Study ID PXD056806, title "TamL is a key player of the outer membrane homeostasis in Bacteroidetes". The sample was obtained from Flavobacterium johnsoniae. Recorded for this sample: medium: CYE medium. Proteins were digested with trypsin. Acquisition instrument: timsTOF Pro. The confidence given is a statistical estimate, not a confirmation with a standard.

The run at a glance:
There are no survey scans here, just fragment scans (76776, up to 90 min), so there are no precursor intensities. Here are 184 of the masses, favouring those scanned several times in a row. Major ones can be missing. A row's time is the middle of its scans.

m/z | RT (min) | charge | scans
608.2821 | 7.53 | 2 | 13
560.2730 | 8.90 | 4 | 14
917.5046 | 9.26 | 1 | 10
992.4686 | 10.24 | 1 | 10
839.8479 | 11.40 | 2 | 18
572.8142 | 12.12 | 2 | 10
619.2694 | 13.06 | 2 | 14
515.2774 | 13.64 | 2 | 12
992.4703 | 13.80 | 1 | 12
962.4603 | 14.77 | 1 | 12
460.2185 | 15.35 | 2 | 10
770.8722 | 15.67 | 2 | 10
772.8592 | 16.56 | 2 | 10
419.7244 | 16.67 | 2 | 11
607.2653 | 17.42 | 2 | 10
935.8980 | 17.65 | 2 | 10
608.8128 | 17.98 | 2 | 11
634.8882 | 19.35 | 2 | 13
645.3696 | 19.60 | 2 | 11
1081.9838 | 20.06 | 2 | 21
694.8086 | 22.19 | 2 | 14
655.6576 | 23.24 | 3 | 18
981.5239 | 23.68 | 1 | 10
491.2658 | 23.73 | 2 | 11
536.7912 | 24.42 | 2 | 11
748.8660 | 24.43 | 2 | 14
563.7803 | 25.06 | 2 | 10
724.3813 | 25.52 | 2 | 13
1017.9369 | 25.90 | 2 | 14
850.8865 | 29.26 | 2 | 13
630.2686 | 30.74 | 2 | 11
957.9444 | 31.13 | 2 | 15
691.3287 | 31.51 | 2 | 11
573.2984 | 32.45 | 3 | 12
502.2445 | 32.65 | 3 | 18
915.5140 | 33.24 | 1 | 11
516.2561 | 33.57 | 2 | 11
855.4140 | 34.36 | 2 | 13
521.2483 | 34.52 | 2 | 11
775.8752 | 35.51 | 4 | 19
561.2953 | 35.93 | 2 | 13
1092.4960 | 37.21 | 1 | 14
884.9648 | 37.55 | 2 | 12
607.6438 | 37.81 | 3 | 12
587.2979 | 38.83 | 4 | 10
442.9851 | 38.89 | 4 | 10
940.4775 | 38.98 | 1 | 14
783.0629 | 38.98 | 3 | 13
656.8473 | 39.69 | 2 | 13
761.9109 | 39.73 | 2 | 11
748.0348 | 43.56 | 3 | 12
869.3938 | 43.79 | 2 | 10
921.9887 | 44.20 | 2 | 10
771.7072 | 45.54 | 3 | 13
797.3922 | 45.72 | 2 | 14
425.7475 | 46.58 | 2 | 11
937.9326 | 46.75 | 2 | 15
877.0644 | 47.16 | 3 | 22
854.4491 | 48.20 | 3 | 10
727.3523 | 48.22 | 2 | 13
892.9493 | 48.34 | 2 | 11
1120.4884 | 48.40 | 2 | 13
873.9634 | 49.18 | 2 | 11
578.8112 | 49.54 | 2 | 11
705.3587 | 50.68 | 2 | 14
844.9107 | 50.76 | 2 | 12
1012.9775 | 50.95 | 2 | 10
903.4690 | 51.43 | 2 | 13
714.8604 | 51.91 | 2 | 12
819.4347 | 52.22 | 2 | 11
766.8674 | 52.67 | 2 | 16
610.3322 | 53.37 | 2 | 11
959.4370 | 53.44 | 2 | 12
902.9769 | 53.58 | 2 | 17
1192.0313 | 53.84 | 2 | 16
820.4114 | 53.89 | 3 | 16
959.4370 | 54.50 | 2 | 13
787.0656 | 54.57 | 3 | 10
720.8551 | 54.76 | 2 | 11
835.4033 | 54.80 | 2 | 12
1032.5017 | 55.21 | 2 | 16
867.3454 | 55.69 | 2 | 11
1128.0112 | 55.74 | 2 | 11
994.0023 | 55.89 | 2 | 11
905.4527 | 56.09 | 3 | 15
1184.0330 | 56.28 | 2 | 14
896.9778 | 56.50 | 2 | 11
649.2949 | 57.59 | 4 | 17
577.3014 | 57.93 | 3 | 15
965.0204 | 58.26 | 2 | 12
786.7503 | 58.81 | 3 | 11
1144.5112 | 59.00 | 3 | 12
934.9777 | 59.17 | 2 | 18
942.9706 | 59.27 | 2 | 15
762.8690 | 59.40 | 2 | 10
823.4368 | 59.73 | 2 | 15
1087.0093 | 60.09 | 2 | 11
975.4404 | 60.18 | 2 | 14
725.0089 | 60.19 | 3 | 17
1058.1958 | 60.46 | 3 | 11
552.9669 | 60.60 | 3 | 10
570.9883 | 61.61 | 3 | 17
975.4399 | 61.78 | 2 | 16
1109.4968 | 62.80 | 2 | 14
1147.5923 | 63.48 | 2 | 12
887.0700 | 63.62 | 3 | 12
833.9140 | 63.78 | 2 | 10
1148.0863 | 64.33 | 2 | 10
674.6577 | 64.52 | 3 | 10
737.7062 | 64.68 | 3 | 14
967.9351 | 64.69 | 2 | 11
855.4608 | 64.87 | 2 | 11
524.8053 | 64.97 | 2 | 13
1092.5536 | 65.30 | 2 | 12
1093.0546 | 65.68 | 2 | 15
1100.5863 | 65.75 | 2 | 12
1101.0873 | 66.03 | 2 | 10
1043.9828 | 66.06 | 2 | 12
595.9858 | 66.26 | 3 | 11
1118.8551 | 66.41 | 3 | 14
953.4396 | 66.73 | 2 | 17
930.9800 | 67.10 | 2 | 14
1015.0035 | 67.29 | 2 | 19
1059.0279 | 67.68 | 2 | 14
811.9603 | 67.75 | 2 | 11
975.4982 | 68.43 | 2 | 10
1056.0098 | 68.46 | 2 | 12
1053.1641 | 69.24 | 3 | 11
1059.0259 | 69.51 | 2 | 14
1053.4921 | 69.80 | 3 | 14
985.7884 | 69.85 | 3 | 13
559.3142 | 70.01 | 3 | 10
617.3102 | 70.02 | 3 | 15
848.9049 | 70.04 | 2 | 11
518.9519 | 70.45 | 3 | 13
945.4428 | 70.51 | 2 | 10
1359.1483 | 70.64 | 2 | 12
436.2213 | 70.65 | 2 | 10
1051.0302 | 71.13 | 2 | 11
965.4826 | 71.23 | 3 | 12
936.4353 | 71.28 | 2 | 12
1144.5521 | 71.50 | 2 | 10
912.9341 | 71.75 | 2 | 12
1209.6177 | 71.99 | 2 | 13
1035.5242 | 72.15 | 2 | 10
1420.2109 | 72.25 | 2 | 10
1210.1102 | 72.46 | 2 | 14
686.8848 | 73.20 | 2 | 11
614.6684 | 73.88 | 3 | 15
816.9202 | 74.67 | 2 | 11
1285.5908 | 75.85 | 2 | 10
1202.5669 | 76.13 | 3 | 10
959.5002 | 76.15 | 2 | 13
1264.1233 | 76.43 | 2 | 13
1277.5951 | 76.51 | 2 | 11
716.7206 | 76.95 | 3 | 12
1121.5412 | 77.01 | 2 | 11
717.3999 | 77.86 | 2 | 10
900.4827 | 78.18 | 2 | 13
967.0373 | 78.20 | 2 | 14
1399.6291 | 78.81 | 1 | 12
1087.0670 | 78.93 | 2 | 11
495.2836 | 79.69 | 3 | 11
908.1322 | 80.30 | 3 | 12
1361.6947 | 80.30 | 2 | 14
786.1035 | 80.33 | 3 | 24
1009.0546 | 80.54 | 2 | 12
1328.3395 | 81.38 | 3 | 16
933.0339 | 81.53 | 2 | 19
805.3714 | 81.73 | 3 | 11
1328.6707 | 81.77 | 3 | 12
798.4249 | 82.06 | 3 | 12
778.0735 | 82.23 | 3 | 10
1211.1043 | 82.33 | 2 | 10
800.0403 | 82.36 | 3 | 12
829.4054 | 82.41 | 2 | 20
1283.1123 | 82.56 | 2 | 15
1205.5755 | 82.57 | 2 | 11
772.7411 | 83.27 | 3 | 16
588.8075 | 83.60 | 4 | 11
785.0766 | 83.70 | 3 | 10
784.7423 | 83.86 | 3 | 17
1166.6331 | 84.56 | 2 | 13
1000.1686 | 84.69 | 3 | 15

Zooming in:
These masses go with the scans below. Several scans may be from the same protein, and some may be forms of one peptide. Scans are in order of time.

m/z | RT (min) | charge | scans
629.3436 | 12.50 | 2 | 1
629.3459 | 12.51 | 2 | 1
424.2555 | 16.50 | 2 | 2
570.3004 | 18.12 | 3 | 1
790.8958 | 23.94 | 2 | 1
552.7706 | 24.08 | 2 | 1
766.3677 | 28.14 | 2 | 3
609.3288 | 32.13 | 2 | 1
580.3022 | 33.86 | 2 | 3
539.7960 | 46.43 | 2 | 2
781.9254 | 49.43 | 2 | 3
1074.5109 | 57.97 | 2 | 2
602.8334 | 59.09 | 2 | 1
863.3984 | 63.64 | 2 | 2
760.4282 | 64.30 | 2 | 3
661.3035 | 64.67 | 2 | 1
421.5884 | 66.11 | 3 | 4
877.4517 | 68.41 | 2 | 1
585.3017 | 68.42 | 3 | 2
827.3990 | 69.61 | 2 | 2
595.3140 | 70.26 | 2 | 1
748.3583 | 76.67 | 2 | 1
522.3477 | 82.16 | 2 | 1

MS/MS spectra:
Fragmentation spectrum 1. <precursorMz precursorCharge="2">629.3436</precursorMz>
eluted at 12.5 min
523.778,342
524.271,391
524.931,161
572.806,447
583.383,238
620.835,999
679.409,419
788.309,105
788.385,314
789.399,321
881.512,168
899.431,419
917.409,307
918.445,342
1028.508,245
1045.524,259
Matches: {"IVKELNEEQR": "high, 90%"}
From: Uncharacterized protein (Fjoh_4154, A5FCA6)
Fragment annotation:
523.778,342 ?
524.271,391 ?
524.931,161 ?
572.806,447 y9++
583.383,238 b5+
620.835,999 precursor-NH3++
679.409,419 b6-H2O+
788.309,105 ?
788.385,314 y6+
789.399,321 ?
881.512,168 ?
899.431,419 y7-H2O+
917.409,307 ?
918.445,342 ?
1028.508,245 y8-NH3+
1045.524,259 y8+

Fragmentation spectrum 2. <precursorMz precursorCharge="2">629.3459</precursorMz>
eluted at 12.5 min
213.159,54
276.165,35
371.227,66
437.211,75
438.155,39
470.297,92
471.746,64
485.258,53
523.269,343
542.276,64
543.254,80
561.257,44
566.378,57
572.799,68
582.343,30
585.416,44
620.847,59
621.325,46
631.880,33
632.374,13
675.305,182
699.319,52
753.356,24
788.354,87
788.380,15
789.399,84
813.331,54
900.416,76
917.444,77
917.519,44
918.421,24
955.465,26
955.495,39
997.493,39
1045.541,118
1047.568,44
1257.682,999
The same precursor as scan 1 and at about the same time. Shared peaks include that scan's y6+, y8+ and y9++.
Matches: {"IVKELNEEQR": "very high, 99%"}
From: Uncharacterized protein (Fjoh_4154, A5FCA6)
Fragment annotation:
213.159,54 b2+
276.165,35 ?
371.227,66 int. KEL
437.211,75 ?
438.155,39 ?
470.297,92 b4+
471.746,64 ?
485.258,53 ?
523.269,343 y8++
542.276,64 ?
543.254,80 y4-H2O+
561.257,44 y4+
566.378,57 ?
572.799,68 y9++
582.343,30 ?
585.416,44 ?
620.847,59 ?
621.325,46 ?
631.880,33 ?
632.374,13 ?
675.305,182 y5+
699.319,52 ?
753.356,24 ?
788.354,87 ?
788.380,15 y6+
789.399,84 ?
813.331,54 ?
900.416,76 y7-NH3+
917.444,77 y7+
917.519,44 ?
918.421,24 ?
955.465,26 ?
955.495,39 b8+
997.493,39 ?
1045.541,118 y8+
1047.568,44 ?
1257.682,999 precursor+

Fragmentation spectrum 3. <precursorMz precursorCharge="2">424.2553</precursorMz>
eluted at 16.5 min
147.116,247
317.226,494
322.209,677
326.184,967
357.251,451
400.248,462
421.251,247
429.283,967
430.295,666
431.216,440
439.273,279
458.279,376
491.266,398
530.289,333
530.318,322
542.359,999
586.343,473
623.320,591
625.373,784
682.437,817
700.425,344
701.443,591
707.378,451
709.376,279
Matches: {"FGTGKLPK": "high, 95%"}
From: Uncharacterized protein (Fjoh_4154, A5FCA6)
Fragment annotation:
147.116,247 ?
317.226,494 ?
322.209,677 y6++
326.184,967 ?
357.251,451 y3+
400.248,462 ?
421.251,247 ?
429.283,967 ?
430.295,666 ?
431.216,440 ?
439.273,279 ?
458.279,376 ?
491.266,398 b5+
530.289,333 ?
530.318,322 ?
542.359,999 y5+
586.343,473 b6-H2O+
623.320,591 ?
625.373,784 ?
682.437,817 y7-H2O+
700.425,344 y7+
701.443,591 ?
707.378,451 ?
709.376,279 ?

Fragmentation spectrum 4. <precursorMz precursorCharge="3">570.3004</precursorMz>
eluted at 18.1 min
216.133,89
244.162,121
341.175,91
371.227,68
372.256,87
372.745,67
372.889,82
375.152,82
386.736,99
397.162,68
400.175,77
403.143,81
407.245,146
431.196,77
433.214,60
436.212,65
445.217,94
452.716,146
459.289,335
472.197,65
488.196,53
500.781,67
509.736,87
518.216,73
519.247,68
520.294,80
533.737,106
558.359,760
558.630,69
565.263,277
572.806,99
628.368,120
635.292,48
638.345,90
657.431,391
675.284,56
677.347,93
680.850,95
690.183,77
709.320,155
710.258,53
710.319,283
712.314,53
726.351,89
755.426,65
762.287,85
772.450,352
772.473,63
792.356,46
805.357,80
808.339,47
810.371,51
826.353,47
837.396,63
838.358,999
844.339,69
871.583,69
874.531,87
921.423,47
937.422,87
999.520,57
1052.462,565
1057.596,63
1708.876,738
Matches: {"KGYSESGEVDVVSKPK": "very high, 99%"}
From: WGR domain protein (Fjoh_4733, A5FAP3)
Fragment annotation:
216.133,89 int. SK
244.162,121 y2+
341.175,91 ?
371.227,68 ?
372.256,87 y3+
372.745,67 ?
372.889,82 ?
375.152,82 ?
386.736,99 y7++
397.162,68 ?
400.175,77 ?
403.143,81 int. ESGE
407.245,146 ?
431.196,77 ?
433.214,60 ?
436.212,65 b4+
445.217,94 ?
452.716,146 ?
459.289,335 y4+
472.197,65 ?
488.196,53 ?
500.781,67 y9++
509.736,87 ?
518.216,73 b10-NH3++
519.247,68 ?
520.294,80 y10-H2O++
533.737,106 ?
558.359,760 y5+
558.630,69 ?
565.263,277 b5+
572.806,99 y11++
628.368,120 ?
635.292,48 ?
638.345,90 ?
657.431,391 y6+
675.284,56 ?
677.347,93 ?
680.850,95 y13++
690.183,77 ?
709.320,155 b7+
710.258,53 ?
710.319,283 ?
712.314,53 ?
726.351,89 ?
755.426,65 y7-NH3+
762.287,85 ?
772.450,352 y7+
772.473,63 ?
792.356,46 ?
805.357,80 ?
808.339,47 ?
810.371,51 ?
826.353,47 ?
837.396,63 ?
838.358,999 b8+
844.339,69 ?
871.583,69 ?
874.531,87 ?
921.423,47 ?
937.422,87 b9+
999.520,57 ?
1052.462,565 b10+
1057.596,63 y10+
1708.876,738 precursor+

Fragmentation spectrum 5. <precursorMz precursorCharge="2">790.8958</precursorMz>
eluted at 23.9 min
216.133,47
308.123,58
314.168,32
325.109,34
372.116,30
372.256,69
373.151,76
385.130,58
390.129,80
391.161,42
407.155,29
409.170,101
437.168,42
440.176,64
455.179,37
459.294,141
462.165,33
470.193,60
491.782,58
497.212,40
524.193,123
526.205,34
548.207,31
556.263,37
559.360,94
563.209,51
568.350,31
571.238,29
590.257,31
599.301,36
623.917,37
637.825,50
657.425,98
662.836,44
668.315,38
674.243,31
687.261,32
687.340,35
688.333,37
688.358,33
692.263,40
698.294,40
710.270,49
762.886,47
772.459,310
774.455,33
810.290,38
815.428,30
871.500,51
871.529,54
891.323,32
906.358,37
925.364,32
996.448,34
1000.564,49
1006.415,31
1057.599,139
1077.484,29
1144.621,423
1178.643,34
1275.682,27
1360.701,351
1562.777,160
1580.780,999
Relative to scan 4, this peptide measures about 128.10 Da lighter. Recurring here: that scan's y3+, y4+, y6+, y7+ and y10+. Shifted by that mass: scan 4's b5+ to 437.17 (b4+ here), b8+ to 710.27 (b7+ here).
Matches: {"GYSESGEVDVVSKPK": "very high, 99%"}
From: WGR domain protein (Fjoh_4733, A5FAP3)
Fragment annotation:
216.133,47 int. SK
308.123,58 b3+
314.168,32 ?
325.109,34 ?
372.116,30 ?
372.256,69 y3+
373.151,76 ?
385.130,58 ?
390.129,80 ?
391.161,42 ?
407.155,29 ?
409.170,101 a4+
437.168,42 b4+
440.176,64 ?
455.179,37 ?
459.294,141 y4+
462.165,33 ?
470.193,60 ?
491.782,58 y9-H2O++
497.212,40 ?
524.193,123 b5+
526.205,34 ?
548.207,31 ?
556.263,37 ?
559.360,94 ?
563.209,51 b6-H2O+
568.350,31 ?
571.238,29 ?
590.257,31 ?
599.301,36 ?
623.917,37 ?
637.825,50 ?
657.425,98 y6+
662.836,44 ?
668.315,38 ?
674.243,31 ?
687.261,32 ?
687.340,35 ?
688.333,37 ?
688.358,33 ?
692.263,40 b7-H2O+
698.294,40 ?
710.270,49 b7+
762.886,47 ?
772.459,310 y7+
774.455,33 ?
810.290,38 ?
815.428,30 ?
871.500,51 ?
871.529,54 y8+
891.323,32 ?
906.358,37 b9-H2O+
925.364,32 ?
996.448,34 ?
1000.564,49 y9+
1006.415,31 ?
1057.599,139 y10+
1077.484,29 ?
1144.621,423 y11+
1178.643,34 ?
1275.682,27 ?
1360.701,351 y13+
1562.777,160 ?
1580.780,999 precursor+

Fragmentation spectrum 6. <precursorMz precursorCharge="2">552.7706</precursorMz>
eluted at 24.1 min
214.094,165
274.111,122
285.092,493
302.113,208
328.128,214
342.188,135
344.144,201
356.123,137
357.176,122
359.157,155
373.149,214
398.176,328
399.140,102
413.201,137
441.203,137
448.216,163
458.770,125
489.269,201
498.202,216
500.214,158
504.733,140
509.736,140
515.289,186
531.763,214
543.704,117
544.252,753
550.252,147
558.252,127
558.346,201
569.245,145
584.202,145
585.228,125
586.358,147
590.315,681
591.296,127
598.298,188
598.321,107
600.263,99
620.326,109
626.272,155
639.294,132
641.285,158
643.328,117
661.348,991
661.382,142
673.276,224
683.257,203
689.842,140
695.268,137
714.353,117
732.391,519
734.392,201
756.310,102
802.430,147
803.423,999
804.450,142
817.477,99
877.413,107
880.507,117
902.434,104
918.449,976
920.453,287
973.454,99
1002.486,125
Matches: {"WDAAATNEVK": "very high, 99%"}
From: RagB/SusD domain protein (Fjoh_4558, A5FB66)
Fragment annotation:
214.094,165 ?
274.111,122 ?
285.092,493 ?
302.113,208 b2+
328.128,214 ?
342.188,135 ?
344.144,201 ?
356.123,137 ?
357.176,122 ?
359.157,155 ?
373.149,214 b3+
398.176,328 ?
399.140,102 ?
413.201,137 ?
441.203,137 ?
448.216,163 ?
458.770,125 ?
489.269,201 y4+
498.202,216 ?
500.214,158 ?
504.733,140 ?
509.736,140 ?
515.289,186 ?
531.763,214 ?
543.704,117 ?
544.252,753 precursor-NH3++
550.252,147 ?
558.252,127 ?
558.346,201 ?
569.245,145 ?
584.202,145 ?
585.228,125 ?
586.358,147 ?
590.315,681 y5+
591.296,127 ?
598.298,188 ?
598.321,107 ?
600.263,99 ?
620.326,109 ?
626.272,155 ?
639.294,132 ?
641.285,158 ?
643.328,117 ?
661.348,991 y6+
661.382,142 ?
673.276,224 ?
683.257,203 ?
689.842,140 ?
695.268,137 ?
714.353,117 ?
732.391,519 y7+
734.392,201 ?
756.310,102 ?
802.430,147 ?
803.423,999 y8+
804.450,142 ?
817.477,99 ?
877.413,107 ?
880.507,117 ?
902.434,104 ?
918.449,976 y9+
920.453,287 ?
973.454,99 ?
1002.486,125 ?

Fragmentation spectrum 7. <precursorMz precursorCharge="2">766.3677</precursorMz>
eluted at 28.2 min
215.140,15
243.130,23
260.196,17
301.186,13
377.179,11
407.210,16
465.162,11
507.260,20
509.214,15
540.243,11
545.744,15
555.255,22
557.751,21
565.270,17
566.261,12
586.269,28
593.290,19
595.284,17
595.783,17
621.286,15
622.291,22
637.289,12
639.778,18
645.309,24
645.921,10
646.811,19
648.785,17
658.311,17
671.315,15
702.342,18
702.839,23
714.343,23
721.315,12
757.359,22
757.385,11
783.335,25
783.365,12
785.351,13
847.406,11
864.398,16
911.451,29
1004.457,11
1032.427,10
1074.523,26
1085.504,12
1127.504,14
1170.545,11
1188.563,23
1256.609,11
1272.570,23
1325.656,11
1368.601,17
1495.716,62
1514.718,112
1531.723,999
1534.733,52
Matches: {"ELTNYKDSDFTAK": "high, 90%"}
From: Uncharacterized protein (Fjoh_4154, A5FCA6)
Fragment annotation:
215.140,15 a2+
243.130,23 b2+
260.196,17 ?
301.186,13 y3-H2O+
377.179,11 ?
407.210,16 ?
465.162,11 ?
507.260,20 ?
509.214,15 ?
540.243,11 ?
545.744,15 ?
555.255,22 ?
557.751,21 ?
565.270,17 ?
566.261,12 ?
586.269,28 y10-NH3++
593.290,19 ?
595.284,17 ?
595.783,17 ?
621.286,15 b5+
622.291,22 ?
637.289,12 ?
639.778,18 ?
645.309,24 y11++
645.921,10 ?
646.811,19 ?
648.785,17 b11-H2O++
658.311,17 ?
671.315,15 ?
702.342,18 ?
702.839,23 ?
714.343,23 ?
721.315,12 ?
757.359,22 precursor-H2O++
757.385,11 ?
783.335,25 ?
783.365,12 y7+
785.351,13 ?
847.406,11 ?
864.398,16 b7+
911.451,29 y8+
1004.457,11 ?
1032.427,10 ?
1074.523,26 y9+
1085.504,12 ?
1127.504,14 ?
1170.545,11 y10-H2O+
1188.563,23 y10+
1256.609,11 ?
1272.570,23 y11-NH3+
1325.656,11 ?
1368.601,17 b12-NH3+
1495.716,62 ?
1514.718,112 ?
1531.723,999 ?
1534.733,52 ?

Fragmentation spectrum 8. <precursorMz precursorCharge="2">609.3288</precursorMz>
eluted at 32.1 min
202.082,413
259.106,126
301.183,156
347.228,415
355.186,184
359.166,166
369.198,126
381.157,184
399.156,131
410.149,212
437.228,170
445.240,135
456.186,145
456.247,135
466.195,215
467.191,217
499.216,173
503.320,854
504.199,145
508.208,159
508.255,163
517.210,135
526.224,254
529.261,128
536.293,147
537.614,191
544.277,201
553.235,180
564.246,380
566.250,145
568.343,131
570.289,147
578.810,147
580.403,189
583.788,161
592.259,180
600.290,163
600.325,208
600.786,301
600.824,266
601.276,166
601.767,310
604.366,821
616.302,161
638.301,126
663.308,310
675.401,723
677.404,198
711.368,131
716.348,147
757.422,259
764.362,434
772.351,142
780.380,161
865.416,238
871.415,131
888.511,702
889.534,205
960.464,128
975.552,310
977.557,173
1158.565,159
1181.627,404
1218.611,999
Matches: {"AGNSGGVATGVSKL": "very high, 99%"}
From: RagB/SusD domain protein (Fjoh_4558, A5FB66)
Fragment annotation:
202.082,413 int. SGG
259.106,126 ?
301.183,156 ?
347.228,415 y3+
355.186,184 ?
359.166,166 ?
369.198,126 ?
381.157,184 ?
399.156,131 ?
410.149,212 ?
437.228,170 ?
445.240,135 ?
456.186,145 ?
456.247,135 ?
466.195,215 ?
467.191,217 ?
499.216,173 ?
503.320,854 y5+
504.199,145 ?
508.208,159 ?
508.255,163 ?
517.210,135 ?
526.224,254 b7-NH3+
529.261,128 ?
536.293,147 y12-H2O++
537.614,191 ?
544.277,201 ?
553.235,180 ?
564.246,380 ?
566.250,145 ?
568.343,131 ?
570.289,147 ?
578.810,147 ?
580.403,189 ?
583.788,161 ?
592.259,180 ?
600.290,163 ?
600.325,208 precursor-H2O++
600.786,301 ?
600.824,266 precursor-NH3++
601.276,166 ?
601.767,310 ?
604.366,821 y6+
616.302,161 ?
638.301,126 ?
663.308,310 ?
675.401,723 y7+
677.404,198 ?
711.368,131 ?
716.348,147 ?
757.422,259 ?
764.362,434 ?
772.351,142 b10+
780.380,161 ?
865.416,238 ?
871.415,131 b11+
888.511,702 y10+
889.534,205 ?
960.464,128 ?
975.552,310 y11+
977.557,173 ?
1158.565,159 ?
1181.627,404 ?
1218.611,999 ?

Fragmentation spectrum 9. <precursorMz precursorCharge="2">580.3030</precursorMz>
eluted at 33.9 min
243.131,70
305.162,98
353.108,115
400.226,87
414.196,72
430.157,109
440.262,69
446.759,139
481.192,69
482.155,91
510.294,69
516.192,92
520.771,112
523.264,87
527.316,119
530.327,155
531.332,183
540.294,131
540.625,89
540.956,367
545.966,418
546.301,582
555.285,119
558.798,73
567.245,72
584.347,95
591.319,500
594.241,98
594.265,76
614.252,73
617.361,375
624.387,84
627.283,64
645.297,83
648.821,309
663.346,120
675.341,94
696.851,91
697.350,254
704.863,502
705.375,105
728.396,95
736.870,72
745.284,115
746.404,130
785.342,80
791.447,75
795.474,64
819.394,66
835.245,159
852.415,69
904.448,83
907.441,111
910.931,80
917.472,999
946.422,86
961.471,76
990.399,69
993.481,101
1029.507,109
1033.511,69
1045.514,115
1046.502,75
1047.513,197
Matches: {"IEGNESLLER": "very high, 99%"}
From: Uncharacterized protein (Fjoh_4154, A5FCA6)
Fragment annotation:
243.131,70 b2+
305.162,98 ?
353.108,115 ?
400.226,87 y3-NH3+
414.196,72 b4+
430.157,109 int. EGNE
440.262,69 ?
446.759,139 ?
481.192,69 ?
482.155,91 ?
510.294,69 ?
516.192,92 ?
520.771,112 ?
523.264,87 ?
527.316,119 ?
530.327,155 y4+
531.332,183 ?
540.294,131 ?
540.625,89 ?
540.956,367 ?
545.966,418 ?
546.301,582 ?
555.285,119 ?
558.798,73 ?
567.245,72 ?
584.347,95 ?
591.319,500 ?
594.241,98 ?
594.265,76 ?
614.252,73 ?
617.361,375 y5+
624.387,84 ?
627.283,64 ?
645.297,83 ?
648.821,309 ?
663.346,120 ?
675.341,94 ?
696.851,91 ?
697.350,254 ?
704.863,502 ?
705.375,105 ?
728.396,95 y6-H2O+
736.870,72 ?
745.284,115 ?
746.404,130 y6+
785.342,80 ?
791.447,75 ?
795.474,64 ?
819.394,66 ?
835.245,159 ?
852.415,69 ?
904.448,83 ?
907.441,111 ?
910.931,80 ?
917.472,999 y8+
946.422,86 ?
961.471,76 ?
990.399,69 ?
993.481,101 ?
1029.507,109 ?
1033.511,69 ?
1045.514,115 ?
1046.502,75 y9+
1047.513,197 ?

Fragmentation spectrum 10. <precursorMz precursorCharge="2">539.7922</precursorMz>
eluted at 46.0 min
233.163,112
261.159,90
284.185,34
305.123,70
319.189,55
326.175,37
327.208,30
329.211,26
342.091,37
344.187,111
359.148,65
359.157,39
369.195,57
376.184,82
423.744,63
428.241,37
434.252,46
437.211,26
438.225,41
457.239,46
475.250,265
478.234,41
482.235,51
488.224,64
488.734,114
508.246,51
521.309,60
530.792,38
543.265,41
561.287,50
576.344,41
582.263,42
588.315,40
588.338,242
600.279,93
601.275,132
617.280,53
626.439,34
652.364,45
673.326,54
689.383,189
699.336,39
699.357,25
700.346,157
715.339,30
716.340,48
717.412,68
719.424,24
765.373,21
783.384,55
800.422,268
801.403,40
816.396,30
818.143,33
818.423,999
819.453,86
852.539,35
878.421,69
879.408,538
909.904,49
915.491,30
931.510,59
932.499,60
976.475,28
Matches: {"FIETIVNDK": "very high, 99%"}
From: WGR domain protein (Fjoh_4733, A5FAP3)
Fragment annotation:
233.163,112 a2+
261.159,90 b2+
284.185,34 ?
305.123,70 ?
319.189,55 ?
326.175,37 ?
327.208,30 ?
329.211,26 ?
342.091,37 ?
344.187,111 ?
359.148,65 ?
359.157,39 y3-NH3+
369.195,57 ?
376.184,82 y3+
423.744,63 ?
428.241,37 ?
434.252,46 ?
437.211,26 ?
438.225,41 ?
457.239,46 y4-H2O+
475.250,265 y4+
478.234,41 ?
482.235,51 ?
488.224,64 ?
488.734,114 ?
508.246,51 ?
521.309,60 ?
530.792,38 precursor-H2O++
543.265,41 ?
561.287,50 ?
576.344,41 ?
582.263,42 ?
588.315,40 ?
588.338,242 y5+
600.279,93 ?
601.275,132 ?
617.280,53 ?
626.439,34 ?
652.364,45 ?
673.326,54 ?
689.383,189 y6+
699.336,39 ?
699.357,25 ?
700.346,157 ?
715.339,30 ?
716.340,48 ?
717.412,68 ?
719.424,24 ?
765.373,21 ?
783.384,55 ?
800.422,268 b7-NH3+
801.403,40 y7-NH3+
816.396,30 ?
818.143,33 ?
818.423,999 y7+
819.453,86 ?
852.539,35 ?
878.421,69 ?
879.408,538 ?
909.904,49 ?
915.491,30 ?
931.510,59 y8+
932.499,60 ?
976.475,28 ?

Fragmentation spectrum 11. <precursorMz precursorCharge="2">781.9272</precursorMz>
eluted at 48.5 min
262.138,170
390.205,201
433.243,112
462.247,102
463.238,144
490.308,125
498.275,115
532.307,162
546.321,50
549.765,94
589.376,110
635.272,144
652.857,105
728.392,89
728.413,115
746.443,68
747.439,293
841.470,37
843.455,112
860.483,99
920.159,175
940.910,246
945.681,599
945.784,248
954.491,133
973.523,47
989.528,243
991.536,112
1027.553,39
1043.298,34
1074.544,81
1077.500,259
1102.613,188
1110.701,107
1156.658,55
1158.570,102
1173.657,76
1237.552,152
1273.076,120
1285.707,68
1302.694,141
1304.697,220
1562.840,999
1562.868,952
Matches: {"FIEAIENGTVKVDK": "very high, 99%"}
From: Uncharacterized protein (Fjoh_4154, A5FCA6)
Fragment annotation:
262.138,170 y2+
390.205,201 b3+
433.243,112 ?
462.247,102 ?
463.238,144 ?
490.308,125 ?
498.275,115 ?
532.307,162 ?
546.321,50 ?
549.765,94 ?
589.376,110 ?
635.272,144 ?
652.857,105 ?
728.392,89 ?
728.413,115 ?
746.443,68 y7+
747.439,293 ?
841.470,37 ?
843.455,112 y8-NH3+
860.483,99 y8+
920.159,175 ?
940.910,246 ?
945.681,599 ?
945.784,248 ?
954.491,133 ?
973.523,47 ?
989.528,243 y9+
991.536,112 ?
1027.553,39 ?
1043.298,34 ?
1074.544,81 b10+
1077.500,259 ?
1102.613,188 y10+
1110.701,107 ?
1156.658,55 ?
1158.570,102 ?
1173.657,76 y11+
1237.552,152 ?
1273.076,120 ?
1285.707,68 ?
1302.694,141 y12+
1304.697,220 ?
1562.840,999 precursor+
1562.868,952 ?

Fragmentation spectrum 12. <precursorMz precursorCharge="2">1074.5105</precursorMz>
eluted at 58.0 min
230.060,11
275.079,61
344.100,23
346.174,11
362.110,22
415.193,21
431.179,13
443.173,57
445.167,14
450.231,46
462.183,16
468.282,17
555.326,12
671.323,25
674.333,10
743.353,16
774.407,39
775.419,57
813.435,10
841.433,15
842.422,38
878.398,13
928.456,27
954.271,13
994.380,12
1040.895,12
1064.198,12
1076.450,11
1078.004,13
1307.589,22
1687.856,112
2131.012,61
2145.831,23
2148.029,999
Matches: {"NC[Carbamidomethyl]SVPLGISSETEPNISSTR": "high, 90%"}
From: Choloylglycine hydrolase peptidase family C59 (Fjoh_2831, A5FG24)
Fragment annotation:
230.060,11 ?
275.079,61 b2+
344.100,23 b3-H2O+
346.174,11 y3-NH3+
362.110,22 b3+
415.193,21 ?
431.179,13 ?
443.173,57 b4-H2O+
445.167,14 ?
450.231,46 y4+
462.183,16 ?
468.282,17 int. PLGIS
555.326,12 ?
671.323,25 b6+
674.333,10 ?
743.353,16 ?
774.407,39 y7+
775.419,57 ?
813.435,10 a8+
841.433,15 b8+
842.422,38 ?
878.398,13 ?
928.456,27 b9+
954.271,13 ?
994.380,12 ?
1040.895,12 ?
1064.198,12 ?
1076.450,11 ?
1078.004,13 ?
1307.589,22 y12+
1687.856,112 y16+
2131.012,61 ?
2145.831,23 ?
2148.029,999 precursor+

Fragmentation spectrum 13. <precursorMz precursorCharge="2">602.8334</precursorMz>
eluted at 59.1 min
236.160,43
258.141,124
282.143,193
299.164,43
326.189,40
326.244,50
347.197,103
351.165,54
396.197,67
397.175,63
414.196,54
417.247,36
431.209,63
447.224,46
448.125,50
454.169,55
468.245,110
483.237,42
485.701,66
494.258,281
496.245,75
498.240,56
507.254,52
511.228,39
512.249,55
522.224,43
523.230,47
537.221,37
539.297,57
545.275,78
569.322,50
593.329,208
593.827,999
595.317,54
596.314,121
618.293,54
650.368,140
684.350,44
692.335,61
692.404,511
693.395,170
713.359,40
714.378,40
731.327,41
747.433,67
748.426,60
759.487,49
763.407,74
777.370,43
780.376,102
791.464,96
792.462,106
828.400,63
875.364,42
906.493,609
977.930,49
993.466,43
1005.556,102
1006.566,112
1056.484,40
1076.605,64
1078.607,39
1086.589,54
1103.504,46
Matches: {"QAVDVVVFAEK": "very high, 99%"}
From: WGR domain protein (Fjoh_4733, A5FAP3)
Fragment annotation:
236.160,43 ?
258.141,124 y2-H2O+
282.143,193 b3-NH3+
299.164,43 ?
326.189,40 ?
326.244,50 ?
347.197,103 y3+
351.165,54 ?
396.197,67 ?
397.175,63 b4-NH3+
414.196,54 b4+
417.247,36 int. VVFA
431.209,63 ?
447.224,46 int. VFAE
448.125,50 ?
454.169,55 ?
468.245,110 ?
483.237,42 ?
485.701,66 ?
494.258,281 y4+
496.245,75 b5-NH3+
498.240,56 ?
507.254,52 ?
511.228,39 ?
512.249,55 ?
522.224,43 ?
523.230,47 ?
537.221,37 ?
539.297,57 ?
545.275,78 ?
569.322,50 ?
593.329,208 y5+
593.827,999 precursor-H2O++
595.317,54 b6-NH3+
596.314,121 ?
618.293,54 ?
650.368,140 ?
684.350,44 ?
692.335,61 ?
692.404,511 y6+
693.395,170 b7-H2O+
713.359,40 ?
714.378,40 ?
731.327,41 ?
747.433,67 ?
748.426,60 ?
759.487,49 ?
763.407,74 ?
777.370,43 ?
780.376,102 ?
791.464,96 y7+
792.462,106 ?
828.400,63 ?
875.364,42 ?
906.493,609 y8+
977.930,49 ?
993.466,43 ?
1005.556,102 y9+
1006.566,112 y9+ isotope
1056.484,40 ?
1076.605,64 y10+
1078.607,39 ?
1086.589,54 ?
1103.504,46 ?

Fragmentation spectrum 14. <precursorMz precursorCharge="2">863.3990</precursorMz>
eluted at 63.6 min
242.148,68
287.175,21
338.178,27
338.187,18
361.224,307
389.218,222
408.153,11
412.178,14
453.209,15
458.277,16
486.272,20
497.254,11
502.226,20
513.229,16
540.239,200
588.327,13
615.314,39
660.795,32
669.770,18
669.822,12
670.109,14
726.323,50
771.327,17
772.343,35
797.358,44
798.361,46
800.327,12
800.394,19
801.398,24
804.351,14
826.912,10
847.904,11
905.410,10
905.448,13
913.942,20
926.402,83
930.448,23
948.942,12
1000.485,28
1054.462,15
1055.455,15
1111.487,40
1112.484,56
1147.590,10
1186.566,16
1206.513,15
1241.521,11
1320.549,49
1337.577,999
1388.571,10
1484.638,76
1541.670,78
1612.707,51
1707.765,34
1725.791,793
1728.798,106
Matches: {"IAGFPEGQEAWSDYR": "very high, 99%"}
From: RagB/SusD domain protein (Fjoh_4558, A5FB66)
Fragment annotation:
242.148,68 b3+
287.175,21 ?
338.178,27 ?
338.187,18 y2+
361.224,307 a4+
389.218,222 b4+
408.153,11 ?
412.178,14 ?
453.209,15 y3+
458.277,16 a5+
486.272,20 b5+
497.254,11 ?
502.226,20 ?
513.229,16 ?
540.239,200 y4+
588.327,13 ?
615.314,39 b6+
660.795,32 ?
669.770,18 ?
669.822,12 ?
670.109,14 ?
726.323,50 y5+
771.327,17 y13++
772.343,35 ?
797.358,44 y6+
798.361,46 ?
800.327,12 ?
800.394,19 b8+
801.398,24 ?
804.351,14 ?
826.912,10 ?
847.904,11 ?
905.410,10 ?
905.448,13 ?
913.942,20 ?
926.402,83 y7+
930.448,23 ?
948.942,12 ?
1000.485,28 b10+
1054.462,15 y8+
1055.455,15 ?
1111.487,40 y9+
1112.484,56 ?
1147.590,10 ?
1186.566,16 b11+
1206.513,15 ?
1241.521,11 ?
1320.549,49 y11-NH3+
1337.577,999 y11+
1388.571,10 ?
1484.638,76 y12+
1541.670,78 y13+
1612.707,51 y14+
1707.765,34 ?
1725.791,793 precursor+
1728.798,106 ?

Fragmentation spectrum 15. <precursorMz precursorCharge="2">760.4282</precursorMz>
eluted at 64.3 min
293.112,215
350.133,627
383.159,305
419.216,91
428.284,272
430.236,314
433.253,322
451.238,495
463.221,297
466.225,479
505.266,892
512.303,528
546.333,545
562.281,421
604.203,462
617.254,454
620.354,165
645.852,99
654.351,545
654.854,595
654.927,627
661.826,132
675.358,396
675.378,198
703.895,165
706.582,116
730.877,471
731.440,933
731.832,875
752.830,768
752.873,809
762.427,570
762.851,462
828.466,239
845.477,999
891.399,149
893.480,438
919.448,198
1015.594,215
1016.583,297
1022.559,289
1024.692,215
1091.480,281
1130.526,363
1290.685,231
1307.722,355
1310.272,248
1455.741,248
Matches: {"IVYEGLNGTILTAR": "low, 45%", "IVYEGLNGTIITAR": "low, 45%"}
From: Choloylglycine hydrolase peptidase family C59 (Fjoh_2831, A5FG24)
Fragment annotation, taking the likeliest candidate:
293.112,215 ?
350.133,627 int. YEG
383.159,305 ?
419.216,91 ?
428.284,272 ?
430.236,314 ?
433.253,322 ?
451.238,495 ?
463.221,297 int. YEGL
466.225,479 ?
505.266,892 b4+
512.303,528 ?
546.333,545 ?
562.281,421 b5+
604.203,462 ?
617.254,454 ?
620.354,165 ?
645.852,99 ?
654.351,545 y12++
654.854,595 y12++ isotope
654.927,627 ?
661.826,132 ?
675.358,396 ?
675.378,198 b6+
703.895,165 y13++
706.582,116 ?
730.877,471 ?
731.440,933 y7+
731.832,875 ?
752.830,768 ?
752.873,809 ?
762.427,570 ?
762.851,462 ?
828.466,239 y8-NH3+
845.477,999 y8+
891.399,149 ?
893.480,438 ?
919.448,198 ?
1015.594,215 y10+
1016.583,297 ?
1022.559,289 ?
1024.692,215 ?
1091.480,281 ?
1130.526,363 ?
1290.685,231 y12-NH3+
1307.722,355 ?
1310.272,248 ?
1455.741,248 ?

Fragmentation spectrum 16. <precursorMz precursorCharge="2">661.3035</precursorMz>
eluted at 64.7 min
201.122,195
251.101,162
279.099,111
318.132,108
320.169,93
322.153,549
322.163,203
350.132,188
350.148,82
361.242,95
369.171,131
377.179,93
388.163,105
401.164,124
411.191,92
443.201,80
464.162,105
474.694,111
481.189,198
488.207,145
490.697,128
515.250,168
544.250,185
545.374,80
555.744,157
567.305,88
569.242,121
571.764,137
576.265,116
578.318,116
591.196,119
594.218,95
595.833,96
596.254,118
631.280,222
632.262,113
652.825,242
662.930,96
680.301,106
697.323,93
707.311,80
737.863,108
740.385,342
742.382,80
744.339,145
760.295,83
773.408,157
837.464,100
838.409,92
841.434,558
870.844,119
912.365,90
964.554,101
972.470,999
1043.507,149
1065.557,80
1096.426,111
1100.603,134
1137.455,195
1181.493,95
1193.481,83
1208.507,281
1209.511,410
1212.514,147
Matches: {"YWMTYTDLTK": "high, 90%"}
From: WGR domain protein (Fjoh_4733, A5FAP3)
Fragment annotation:
201.122,195 ?
251.101,162 ?
279.099,111 ?
318.132,108 ?
320.169,93 ?
322.153,549 a2+
322.163,203 ?
350.132,188 ?
350.148,82 b2+
361.242,95 y3+
369.171,131 ?
377.179,93 ?
388.163,105 ?
401.164,124 ?
411.191,92 ?
443.201,80 ?
464.162,105 ?
474.694,111 ?
481.189,198 b3+
488.207,145 ?
490.697,128 ?
515.250,168 ?
544.250,185 ?
545.374,80 ?
555.744,157 ?
567.305,88 ?
569.242,121 ?
571.764,137 ?
576.265,116 ?
578.318,116 ?
591.196,119 ?
594.218,95 ?
595.833,96 ?
596.254,118 ?
631.280,222 ?
632.262,113 ?
652.825,242 ?
662.930,96 ?
680.301,106 ?
697.323,93 ?
707.311,80 ?
737.863,108 ?
740.385,342 y6+
742.382,80 ?
744.339,145 ?
760.295,83 ?
773.408,157 ?
837.464,100 ?
838.409,92 ?
841.434,558 y7+
870.844,119 ?
912.365,90 ?
964.554,101 ?
972.470,999 y8+
1043.507,149 ?
1065.557,80 ?
1096.426,111 ?
1100.603,134 ?
1137.455,195 ?
1181.493,95 ?
1193.481,83 ?
1208.507,281 ?
1209.511,410 ?
1212.514,147 ?

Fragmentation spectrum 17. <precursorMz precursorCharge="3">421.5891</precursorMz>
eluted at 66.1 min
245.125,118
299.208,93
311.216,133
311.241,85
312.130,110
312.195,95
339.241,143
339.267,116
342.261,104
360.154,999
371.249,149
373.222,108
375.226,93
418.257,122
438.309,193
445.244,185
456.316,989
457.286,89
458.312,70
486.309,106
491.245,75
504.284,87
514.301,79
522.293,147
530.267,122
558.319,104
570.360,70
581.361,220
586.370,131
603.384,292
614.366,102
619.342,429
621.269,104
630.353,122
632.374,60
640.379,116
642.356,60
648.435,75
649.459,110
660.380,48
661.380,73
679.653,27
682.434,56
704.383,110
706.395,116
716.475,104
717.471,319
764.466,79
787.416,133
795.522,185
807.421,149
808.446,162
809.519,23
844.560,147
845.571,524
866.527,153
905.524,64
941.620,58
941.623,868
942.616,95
Matches: {"TGYPKLFPVLK": "very high, 99%"}
From: RagB/SusD domain protein (Fjoh_4558, A5FB66)
Fragment annotation:
245.125,118 ?
299.208,93 ?
311.216,133 ?
311.241,85 ?
312.130,110 ?
312.195,95 ?
339.241,143 int. PKL
339.267,116 ?
342.261,104 ?
360.154,999 ?
371.249,149 ?
373.222,108 ?
375.226,93 ?
418.257,122 ?
438.309,193 y4-H2O+
445.244,185 ?
456.316,989 y4+
457.286,89 ?
458.312,70 ?
486.309,106 int. PKLF
491.245,75 ?
504.284,87 ?
514.301,79 ?
522.293,147 ?
530.267,122 b5-NH3+
558.319,104 ?
570.360,70 ?
581.361,220 y10++
586.370,131 y5-NH3+
603.384,292 y5+
614.366,102 ?
619.342,429 ?
621.269,104 ?
630.353,122 ?
632.374,60 a6+
640.379,116 ?
642.356,60 b6-H2O+
648.435,75 ?
649.459,110 ?
660.380,48 b6+
661.380,73 ?
679.653,27 ?
682.434,56 int. PKLFPV
704.383,110 ?
706.395,116 ?
716.475,104 y6+
717.471,319 ?
764.466,79 ?
787.416,133 ?
795.522,185 ?
807.421,149 ?
808.446,162 ?
809.519,23 ?
844.560,147 y7+
845.571,524 ?
866.527,153 ?
905.524,64 ?
941.620,58 y8+
941.623,868 ?
942.616,95 ?

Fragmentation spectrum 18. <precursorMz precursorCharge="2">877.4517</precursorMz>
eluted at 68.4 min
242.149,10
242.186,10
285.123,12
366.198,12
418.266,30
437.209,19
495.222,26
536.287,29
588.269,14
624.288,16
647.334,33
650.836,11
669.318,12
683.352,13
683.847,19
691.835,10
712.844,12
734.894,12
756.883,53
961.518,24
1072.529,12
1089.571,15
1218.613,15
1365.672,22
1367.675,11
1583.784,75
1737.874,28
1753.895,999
Matches: {"AVAFFEQWKDNSALK": "very high, 99%"}
From: WGR domain protein (Fjoh_4733, A5FAP3)
Fragment annotation:
242.149,10 b3+
242.186,10 y2-H2O+
285.123,12 ?
366.198,12 ?
418.266,30 y4+
437.209,19 ?
495.222,26 int. AFFE
536.287,29 b5+
588.269,14 ?
624.288,16 ?
647.334,33 y6+
650.836,11 ?
669.318,12 ?
683.352,13 y11++
683.847,19 ?
691.835,10 ?
712.844,12 ?
734.894,12 ?
756.883,53 y12++
961.518,24 y8+
1072.529,12 y9-NH3+
1089.571,15 y9+
1218.613,15 y10+
1365.672,22 y11+
1367.675,11 ?
1583.784,75 y13+
1737.874,28 ?
1753.895,999 precursor+

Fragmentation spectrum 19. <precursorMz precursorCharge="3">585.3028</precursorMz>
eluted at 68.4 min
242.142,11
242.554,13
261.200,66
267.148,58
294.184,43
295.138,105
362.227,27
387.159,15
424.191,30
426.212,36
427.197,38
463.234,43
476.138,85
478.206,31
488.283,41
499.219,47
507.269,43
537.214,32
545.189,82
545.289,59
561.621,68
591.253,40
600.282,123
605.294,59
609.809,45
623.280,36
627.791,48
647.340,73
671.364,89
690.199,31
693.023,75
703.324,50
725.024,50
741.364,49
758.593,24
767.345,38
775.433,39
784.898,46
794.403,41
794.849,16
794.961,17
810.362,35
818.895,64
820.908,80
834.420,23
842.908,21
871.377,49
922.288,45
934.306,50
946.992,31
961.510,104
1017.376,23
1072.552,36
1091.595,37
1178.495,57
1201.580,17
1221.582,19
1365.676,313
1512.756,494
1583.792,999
The same neutral mass as scan 18, at another charge and at about the same time. The peaks in common include scan 18's y6+, y8+, y11+ and y13+.
Matches: {"AVAFFEQWKDNSALK": "very high, 99%"}
From: WGR domain protein (Fjoh_4733, A5FAP3)
Fragment annotation:
242.142,11 ?
242.554,13 ?
261.200,66 ?
267.148,58 ?
294.184,43 ?
295.138,105 ?
362.227,27 ?
387.159,15 ?
424.191,30 int. FFE
426.212,36 ?
427.197,38 ?
463.234,43 ?
476.138,85 ?
478.206,31 ?
488.283,41 ?
499.219,47 ?
507.269,43 ?
537.214,32 ?
545.189,82 ?
545.289,59 y9++
561.621,68 y14+++
591.253,40 int. FEQW
600.282,123 ?
605.294,59 ?
609.809,45 y10++
623.280,36 ?
627.791,48 ?
647.340,73 y6+
671.364,89 ?
690.199,31 ?
693.023,75 ?
703.324,50 b12-H2O++
725.024,50 ?
741.364,49 ?
758.593,24 ?
767.345,38 ?
775.433,39 y7+
784.898,46 ?
794.403,41 ?
794.849,16 ?
794.961,17 ?
810.362,35 ?
818.895,64 ?
820.908,80 ?
834.420,23 ?
842.908,21 ?
871.377,49 ?
922.288,45 ?
934.306,50 ?
946.992,31 ?
961.510,104 y8+
1017.376,23 ?
1072.552,36 y9-NH3+
1091.595,37 ?
1178.495,57 ?
1201.580,17 y10-NH3+
1221.582,19 ?
1365.676,313 y11+
1512.756,494 y12+
1583.792,999 y13+

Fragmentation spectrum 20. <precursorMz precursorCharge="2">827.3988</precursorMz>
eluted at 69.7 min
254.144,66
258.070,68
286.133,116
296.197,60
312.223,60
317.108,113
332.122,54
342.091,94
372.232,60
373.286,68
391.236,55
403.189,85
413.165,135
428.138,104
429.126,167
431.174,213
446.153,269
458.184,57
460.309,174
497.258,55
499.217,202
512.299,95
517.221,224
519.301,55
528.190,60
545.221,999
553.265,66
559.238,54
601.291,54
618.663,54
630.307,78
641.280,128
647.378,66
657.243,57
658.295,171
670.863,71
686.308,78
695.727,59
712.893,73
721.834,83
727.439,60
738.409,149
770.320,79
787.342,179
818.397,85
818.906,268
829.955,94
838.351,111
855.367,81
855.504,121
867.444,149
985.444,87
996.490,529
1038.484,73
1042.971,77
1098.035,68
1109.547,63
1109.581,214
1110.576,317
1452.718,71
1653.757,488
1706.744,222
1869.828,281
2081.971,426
Matches: {"NSDEVIEEYDSIIK": "very high, 99%"}
From: WGR domain protein (Fjoh_4733, A5FAP3)
Fragment annotation:
254.144,66 ?
258.070,68 ?
286.133,116 ?
296.197,60 ?
312.223,60 ?
317.108,113 b3+
332.122,54 ?
342.091,94 ?
372.232,60 ?
373.286,68 y3+
391.236,55 ?
403.189,85 ?
413.165,135 ?
428.138,104 b4-H2O+
429.126,167 b4-NH3+
431.174,213 ?
446.153,269 b4+
458.184,57 ?
460.309,174 y4+
497.258,55 ?
499.217,202 ?
512.299,95 ?
517.221,224 ?
519.301,55 ?
528.190,60 b5-NH3+
545.221,999 b5+
553.265,66 ?
559.238,54 ?
601.291,54 ?
618.663,54 ?
630.307,78 a6+
641.280,128 b6-NH3+
647.378,66 ?
657.243,57 ?
658.295,171 b6+
670.863,71 ?
686.308,78 ?
695.727,59 ?
712.893,73 ?
721.834,83 ?
727.439,60 ?
738.409,149 y6+
770.320,79 b7-NH3+
787.342,179 b7+
818.397,85 precursor-H2O++
818.906,268 ?
829.955,94 ?
838.351,111 ?
855.367,81 ?
855.504,121 ?
867.444,149 y7+
985.444,87 ?
996.490,529 y8+
1038.484,73 ?
1042.971,77 ?
1098.035,68 ?
1109.547,63 ?
1109.581,214 y9+
1110.576,317 ?
1452.718,71 y12+
1653.757,488 ?
1706.744,222 ?
1869.828,281 ?
2081.971,426 ?

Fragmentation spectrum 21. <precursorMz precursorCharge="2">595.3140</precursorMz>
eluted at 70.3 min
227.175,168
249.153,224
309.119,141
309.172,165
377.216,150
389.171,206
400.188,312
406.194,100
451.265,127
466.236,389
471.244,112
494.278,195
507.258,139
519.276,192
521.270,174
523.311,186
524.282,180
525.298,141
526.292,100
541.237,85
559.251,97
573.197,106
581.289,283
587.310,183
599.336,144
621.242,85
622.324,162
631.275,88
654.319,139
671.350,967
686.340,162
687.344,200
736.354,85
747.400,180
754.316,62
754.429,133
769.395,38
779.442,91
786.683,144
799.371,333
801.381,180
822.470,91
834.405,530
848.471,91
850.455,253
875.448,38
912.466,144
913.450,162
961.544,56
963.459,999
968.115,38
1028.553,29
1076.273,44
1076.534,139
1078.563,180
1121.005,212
Matches: {"IIEYFFTTR": "very high, 99%"}
From: Uncharacterized protein (Fjoh_4154, A5FCA6)
Fragment annotation:
227.175,168 b2+
249.153,224 ?
309.119,141 ?
309.172,165 ?
377.216,150 y3+
389.171,206 ?
400.188,312 ?
406.194,100 int. IEY
451.265,127 ?
466.236,389 ?
471.244,112 ?
494.278,195 ?
507.258,139 y4-NH3+
519.276,192 b4+
521.270,174 ?
523.311,186 ?
524.282,180 y4+
525.298,141 ?
526.292,100 ?
541.237,85 ?
559.251,97 int. YFFT
573.197,106 ?
581.289,283 ?
587.310,183 ?
599.336,144 ?
621.242,85 ?
622.324,162 ?
631.275,88 ?
654.319,139 y5-NH3+
671.350,967 y5+
686.340,162 ?
687.344,200 ?
736.354,85 ?
747.400,180 ?
754.316,62 ?
754.429,133 ?
769.395,38 ?
779.442,91 ?
786.683,144 ?
799.371,333 ?
801.381,180 ?
822.470,91 ?
834.405,530 y6+
848.471,91 ?
850.455,253 ?
875.448,38 ?
912.466,144 ?
913.450,162 ?
961.544,56 ?
963.459,999 y7+
968.115,38 ?
1028.553,29 ?
1076.273,44 ?
1076.534,139 y8+
1078.563,180 ?
1121.005,212 ?

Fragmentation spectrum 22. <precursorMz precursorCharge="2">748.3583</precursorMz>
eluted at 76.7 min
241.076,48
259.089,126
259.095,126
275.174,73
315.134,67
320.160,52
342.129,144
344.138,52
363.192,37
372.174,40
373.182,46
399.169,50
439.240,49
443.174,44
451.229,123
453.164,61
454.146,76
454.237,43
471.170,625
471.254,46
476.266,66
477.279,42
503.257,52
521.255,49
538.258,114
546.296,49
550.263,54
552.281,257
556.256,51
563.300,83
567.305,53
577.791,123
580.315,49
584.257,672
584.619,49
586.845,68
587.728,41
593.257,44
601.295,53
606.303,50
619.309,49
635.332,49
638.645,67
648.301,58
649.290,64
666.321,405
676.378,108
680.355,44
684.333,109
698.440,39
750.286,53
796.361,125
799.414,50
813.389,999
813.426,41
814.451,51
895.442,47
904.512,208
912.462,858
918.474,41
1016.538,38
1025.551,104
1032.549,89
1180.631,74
Matches: {"[Gln->pyro-Glu]-QTEELVFNTFER": "very high, 99%"}
From: Uncharacterized protein (Fjoh_4154, A5FCA6)
Fragment annotation:
241.076,48 ?
259.089,126 ?
259.095,126 ?
275.174,73 ?
315.134,67 ?
320.160,52 ?
342.129,144 b3+
344.138,52 ?
363.192,37 ?
372.174,40 int. EEL
373.182,46 ?
399.169,50 ?
439.240,49 ?
443.174,44 a4+
451.229,123 y3+
453.164,61 b4-H2O+
454.146,76 b4-NH3+
454.237,43 ?
471.170,625 b4+
471.254,46 ?
476.266,66 ?
477.279,42 ?
503.257,52 ?
521.255,49 ?
538.258,114 ?
546.296,49 ?
550.263,54 ?
552.281,257 y4+
556.256,51 ?
563.300,83 ?
567.305,53 ?
577.791,123 y9++
580.315,49 ?
584.257,672 b5+
584.619,49 ?
586.845,68 ?
587.728,41 ?
593.257,44 ?
601.295,53 ?
606.303,50 ?
619.309,49 ?
635.332,49 ?
638.645,67 ?
648.301,58 y5-H2O+
649.290,64 y5-NH3+
666.321,405 y5+
676.378,108 ?
680.355,44 ?
684.333,109 y11-NH3++
698.440,39 ?
750.286,53 ?
796.361,125 y6-NH3+
799.414,50 ?
813.389,999 y6+
813.426,41 ?
814.451,51 ?
895.442,47 y7-NH3+
904.512,208 ?
912.462,858 y7+
918.474,41 ?
1016.538,38 ?
1025.551,104 y8+
1032.549,89 ?
1180.631,74 ?

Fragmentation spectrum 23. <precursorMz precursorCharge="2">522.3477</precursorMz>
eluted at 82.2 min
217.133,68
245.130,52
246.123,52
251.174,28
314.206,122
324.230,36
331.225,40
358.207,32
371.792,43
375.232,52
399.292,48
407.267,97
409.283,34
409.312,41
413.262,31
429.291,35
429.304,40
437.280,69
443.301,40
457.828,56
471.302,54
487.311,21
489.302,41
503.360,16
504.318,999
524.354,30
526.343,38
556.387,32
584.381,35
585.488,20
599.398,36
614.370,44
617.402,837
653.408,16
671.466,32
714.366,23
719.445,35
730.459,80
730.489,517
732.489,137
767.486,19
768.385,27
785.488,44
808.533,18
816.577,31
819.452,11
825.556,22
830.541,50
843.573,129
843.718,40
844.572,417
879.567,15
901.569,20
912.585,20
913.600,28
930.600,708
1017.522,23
Matches: {"ISLLLPFLK": "very high, 99%"}
From: WGR domain protein (Fjoh_4733, A5FAP3)
Fragment annotation:
217.133,68 int. PF-CO
245.130,52 int. PF
246.123,52 ?
251.174,28 ?
314.206,122 b3+
324.230,36 int. LLP
331.225,40 ?
358.207,32 ?
371.792,43 ?
375.232,52 ?
399.292,48 ?
407.267,97 y3+
409.283,34 b4-H2O+
409.312,41 ?
413.262,31 ?
429.291,35 ?
429.304,40 ?
437.280,69 ?
443.301,40 ?
457.828,56 ?
471.302,54 ?
487.311,21 ?
489.302,41 ?
503.360,16 ?
504.318,999 y4+
524.354,30 ?
526.343,38 ?
556.387,32 ?
584.381,35 ?
585.488,20 ?
599.398,36 ?
614.370,44 ?
617.402,837 y5+
653.408,16 ?
671.466,32 ?
714.366,23 ?
719.445,35 ?
730.459,80 ?
730.489,517 y6+
732.489,137 ?
767.486,19 ?
768.385,27 ?
785.488,44 ?
808.533,18 ?
816.577,31 ?
819.452,11 ?
825.556,22 ?
830.541,50 ?
843.573,129 y7+
843.718,40 ?
844.572,417 ?
879.567,15 b8-H2O+
901.569,20 ?
912.585,20 y8-H2O+
913.600,28 ?
930.600,708 y8+
1017.522,23 ?

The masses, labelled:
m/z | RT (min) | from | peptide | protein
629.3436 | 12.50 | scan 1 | IVKELNEEQR | Uncharacterized protein (A5FCA6)
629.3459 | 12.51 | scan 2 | IVKELNEEQR | Uncharacterized protein (A5FCA6)
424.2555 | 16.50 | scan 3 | FGTGKLPK | Uncharacterized protein (A5FCA6)
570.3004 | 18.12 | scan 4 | KGYSESGEVDVVSKPK | WGR domain protein (A5FAP3)
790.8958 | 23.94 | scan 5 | GYSESGEVDVVSKPK | WGR domain protein (A5FAP3)
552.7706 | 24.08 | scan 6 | WDAAATNEVK | RagB/SusD domain protein (A5FB66)
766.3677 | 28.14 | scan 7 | ELTNYKDSDFTAK | Uncharacterized protein (A5FCA6)
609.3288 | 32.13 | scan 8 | AGNSGGVATGVSKL | RagB/SusD domain protein (A5FB66)
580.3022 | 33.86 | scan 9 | IEGNESLLER | Uncharacterized protein (A5FCA6)
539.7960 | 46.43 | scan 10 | FIETIVNDK | WGR domain protein (A5FAP3)
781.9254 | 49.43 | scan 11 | FIEAIENGTVKVDK | Uncharacterized protein (A5FCA6)
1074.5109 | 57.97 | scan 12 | NC[Carbamidomethyl]SVPLGISSETEPNISSTR | Choloylglycine hydrolase peptidase family C59 (A5FG24)
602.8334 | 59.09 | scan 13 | QAVDVVVFAEK | WGR domain protein (A5FAP3)
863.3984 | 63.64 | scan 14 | IAGFPEGQEAWSDYR | RagB/SusD domain protein (A5FB66)
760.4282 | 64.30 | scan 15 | IVYEGLNGTILTAR (I or L uncertain) | Choloylglycine hydrolase peptidase family C59 (A5FG24)
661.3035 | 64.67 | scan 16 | YWMTYTDLTK | WGR domain protein (A5FAP3)
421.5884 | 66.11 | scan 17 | TGYPKLFPVLK | RagB/SusD domain protein (A5FB66)
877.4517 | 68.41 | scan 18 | AVAFFEQWKDNSALK | WGR domain protein (A5FAP3)
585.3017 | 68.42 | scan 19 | AVAFFEQWKDNSALK | WGR domain protein (A5FAP3)
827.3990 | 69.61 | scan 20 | NSDEVIEEYDSIIK | WGR domain protein (A5FAP3)
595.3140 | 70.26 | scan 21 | IIEYFFTTR | Uncharacterized protein (A5FCA6)
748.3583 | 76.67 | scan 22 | [Gln->pyro-Glu]-QTEELVFNTFER | Uncharacterized protein (A5FCA6)
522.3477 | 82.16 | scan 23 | ISLLLPFLK | WGR domain protein (A5FAP3)

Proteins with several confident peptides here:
- Scans 1, 2, 3, 7, 9, 11, 21 and 22: 7 peptides of Uncharacterized protein (Fjoh_4154, A5FCA6). These scans cover residues 10-33, 52-60, 90-101, 174-194 and 433-442 of its 453 residues.
- Scans 4, 5, 10, 13, 16, 18, 19, 20 and 23: 8 peptides of WGR domain protein (Fjoh_4733, A5FAP3). These scans cover residues 63-78, 84-97, 101-109, 129-138, 264-272, 922-932 and 1008-1022 of its 1030 residues.
- Scans 6, 8, 14 and 17: 4 peptides of RagB/SusD domain protein (Fjoh_4558, A5FB66). These scans cover residues 425-434, 444-458, 460-470 and 494-507 of its 526 residues.
- Scans 12 and 15: 2 peptides of Choloylglycine hydrolase peptidase family C59 (Fjoh_2831, A5FG24). These scans cover residues 28-41 and 262-281 of its 350 residues.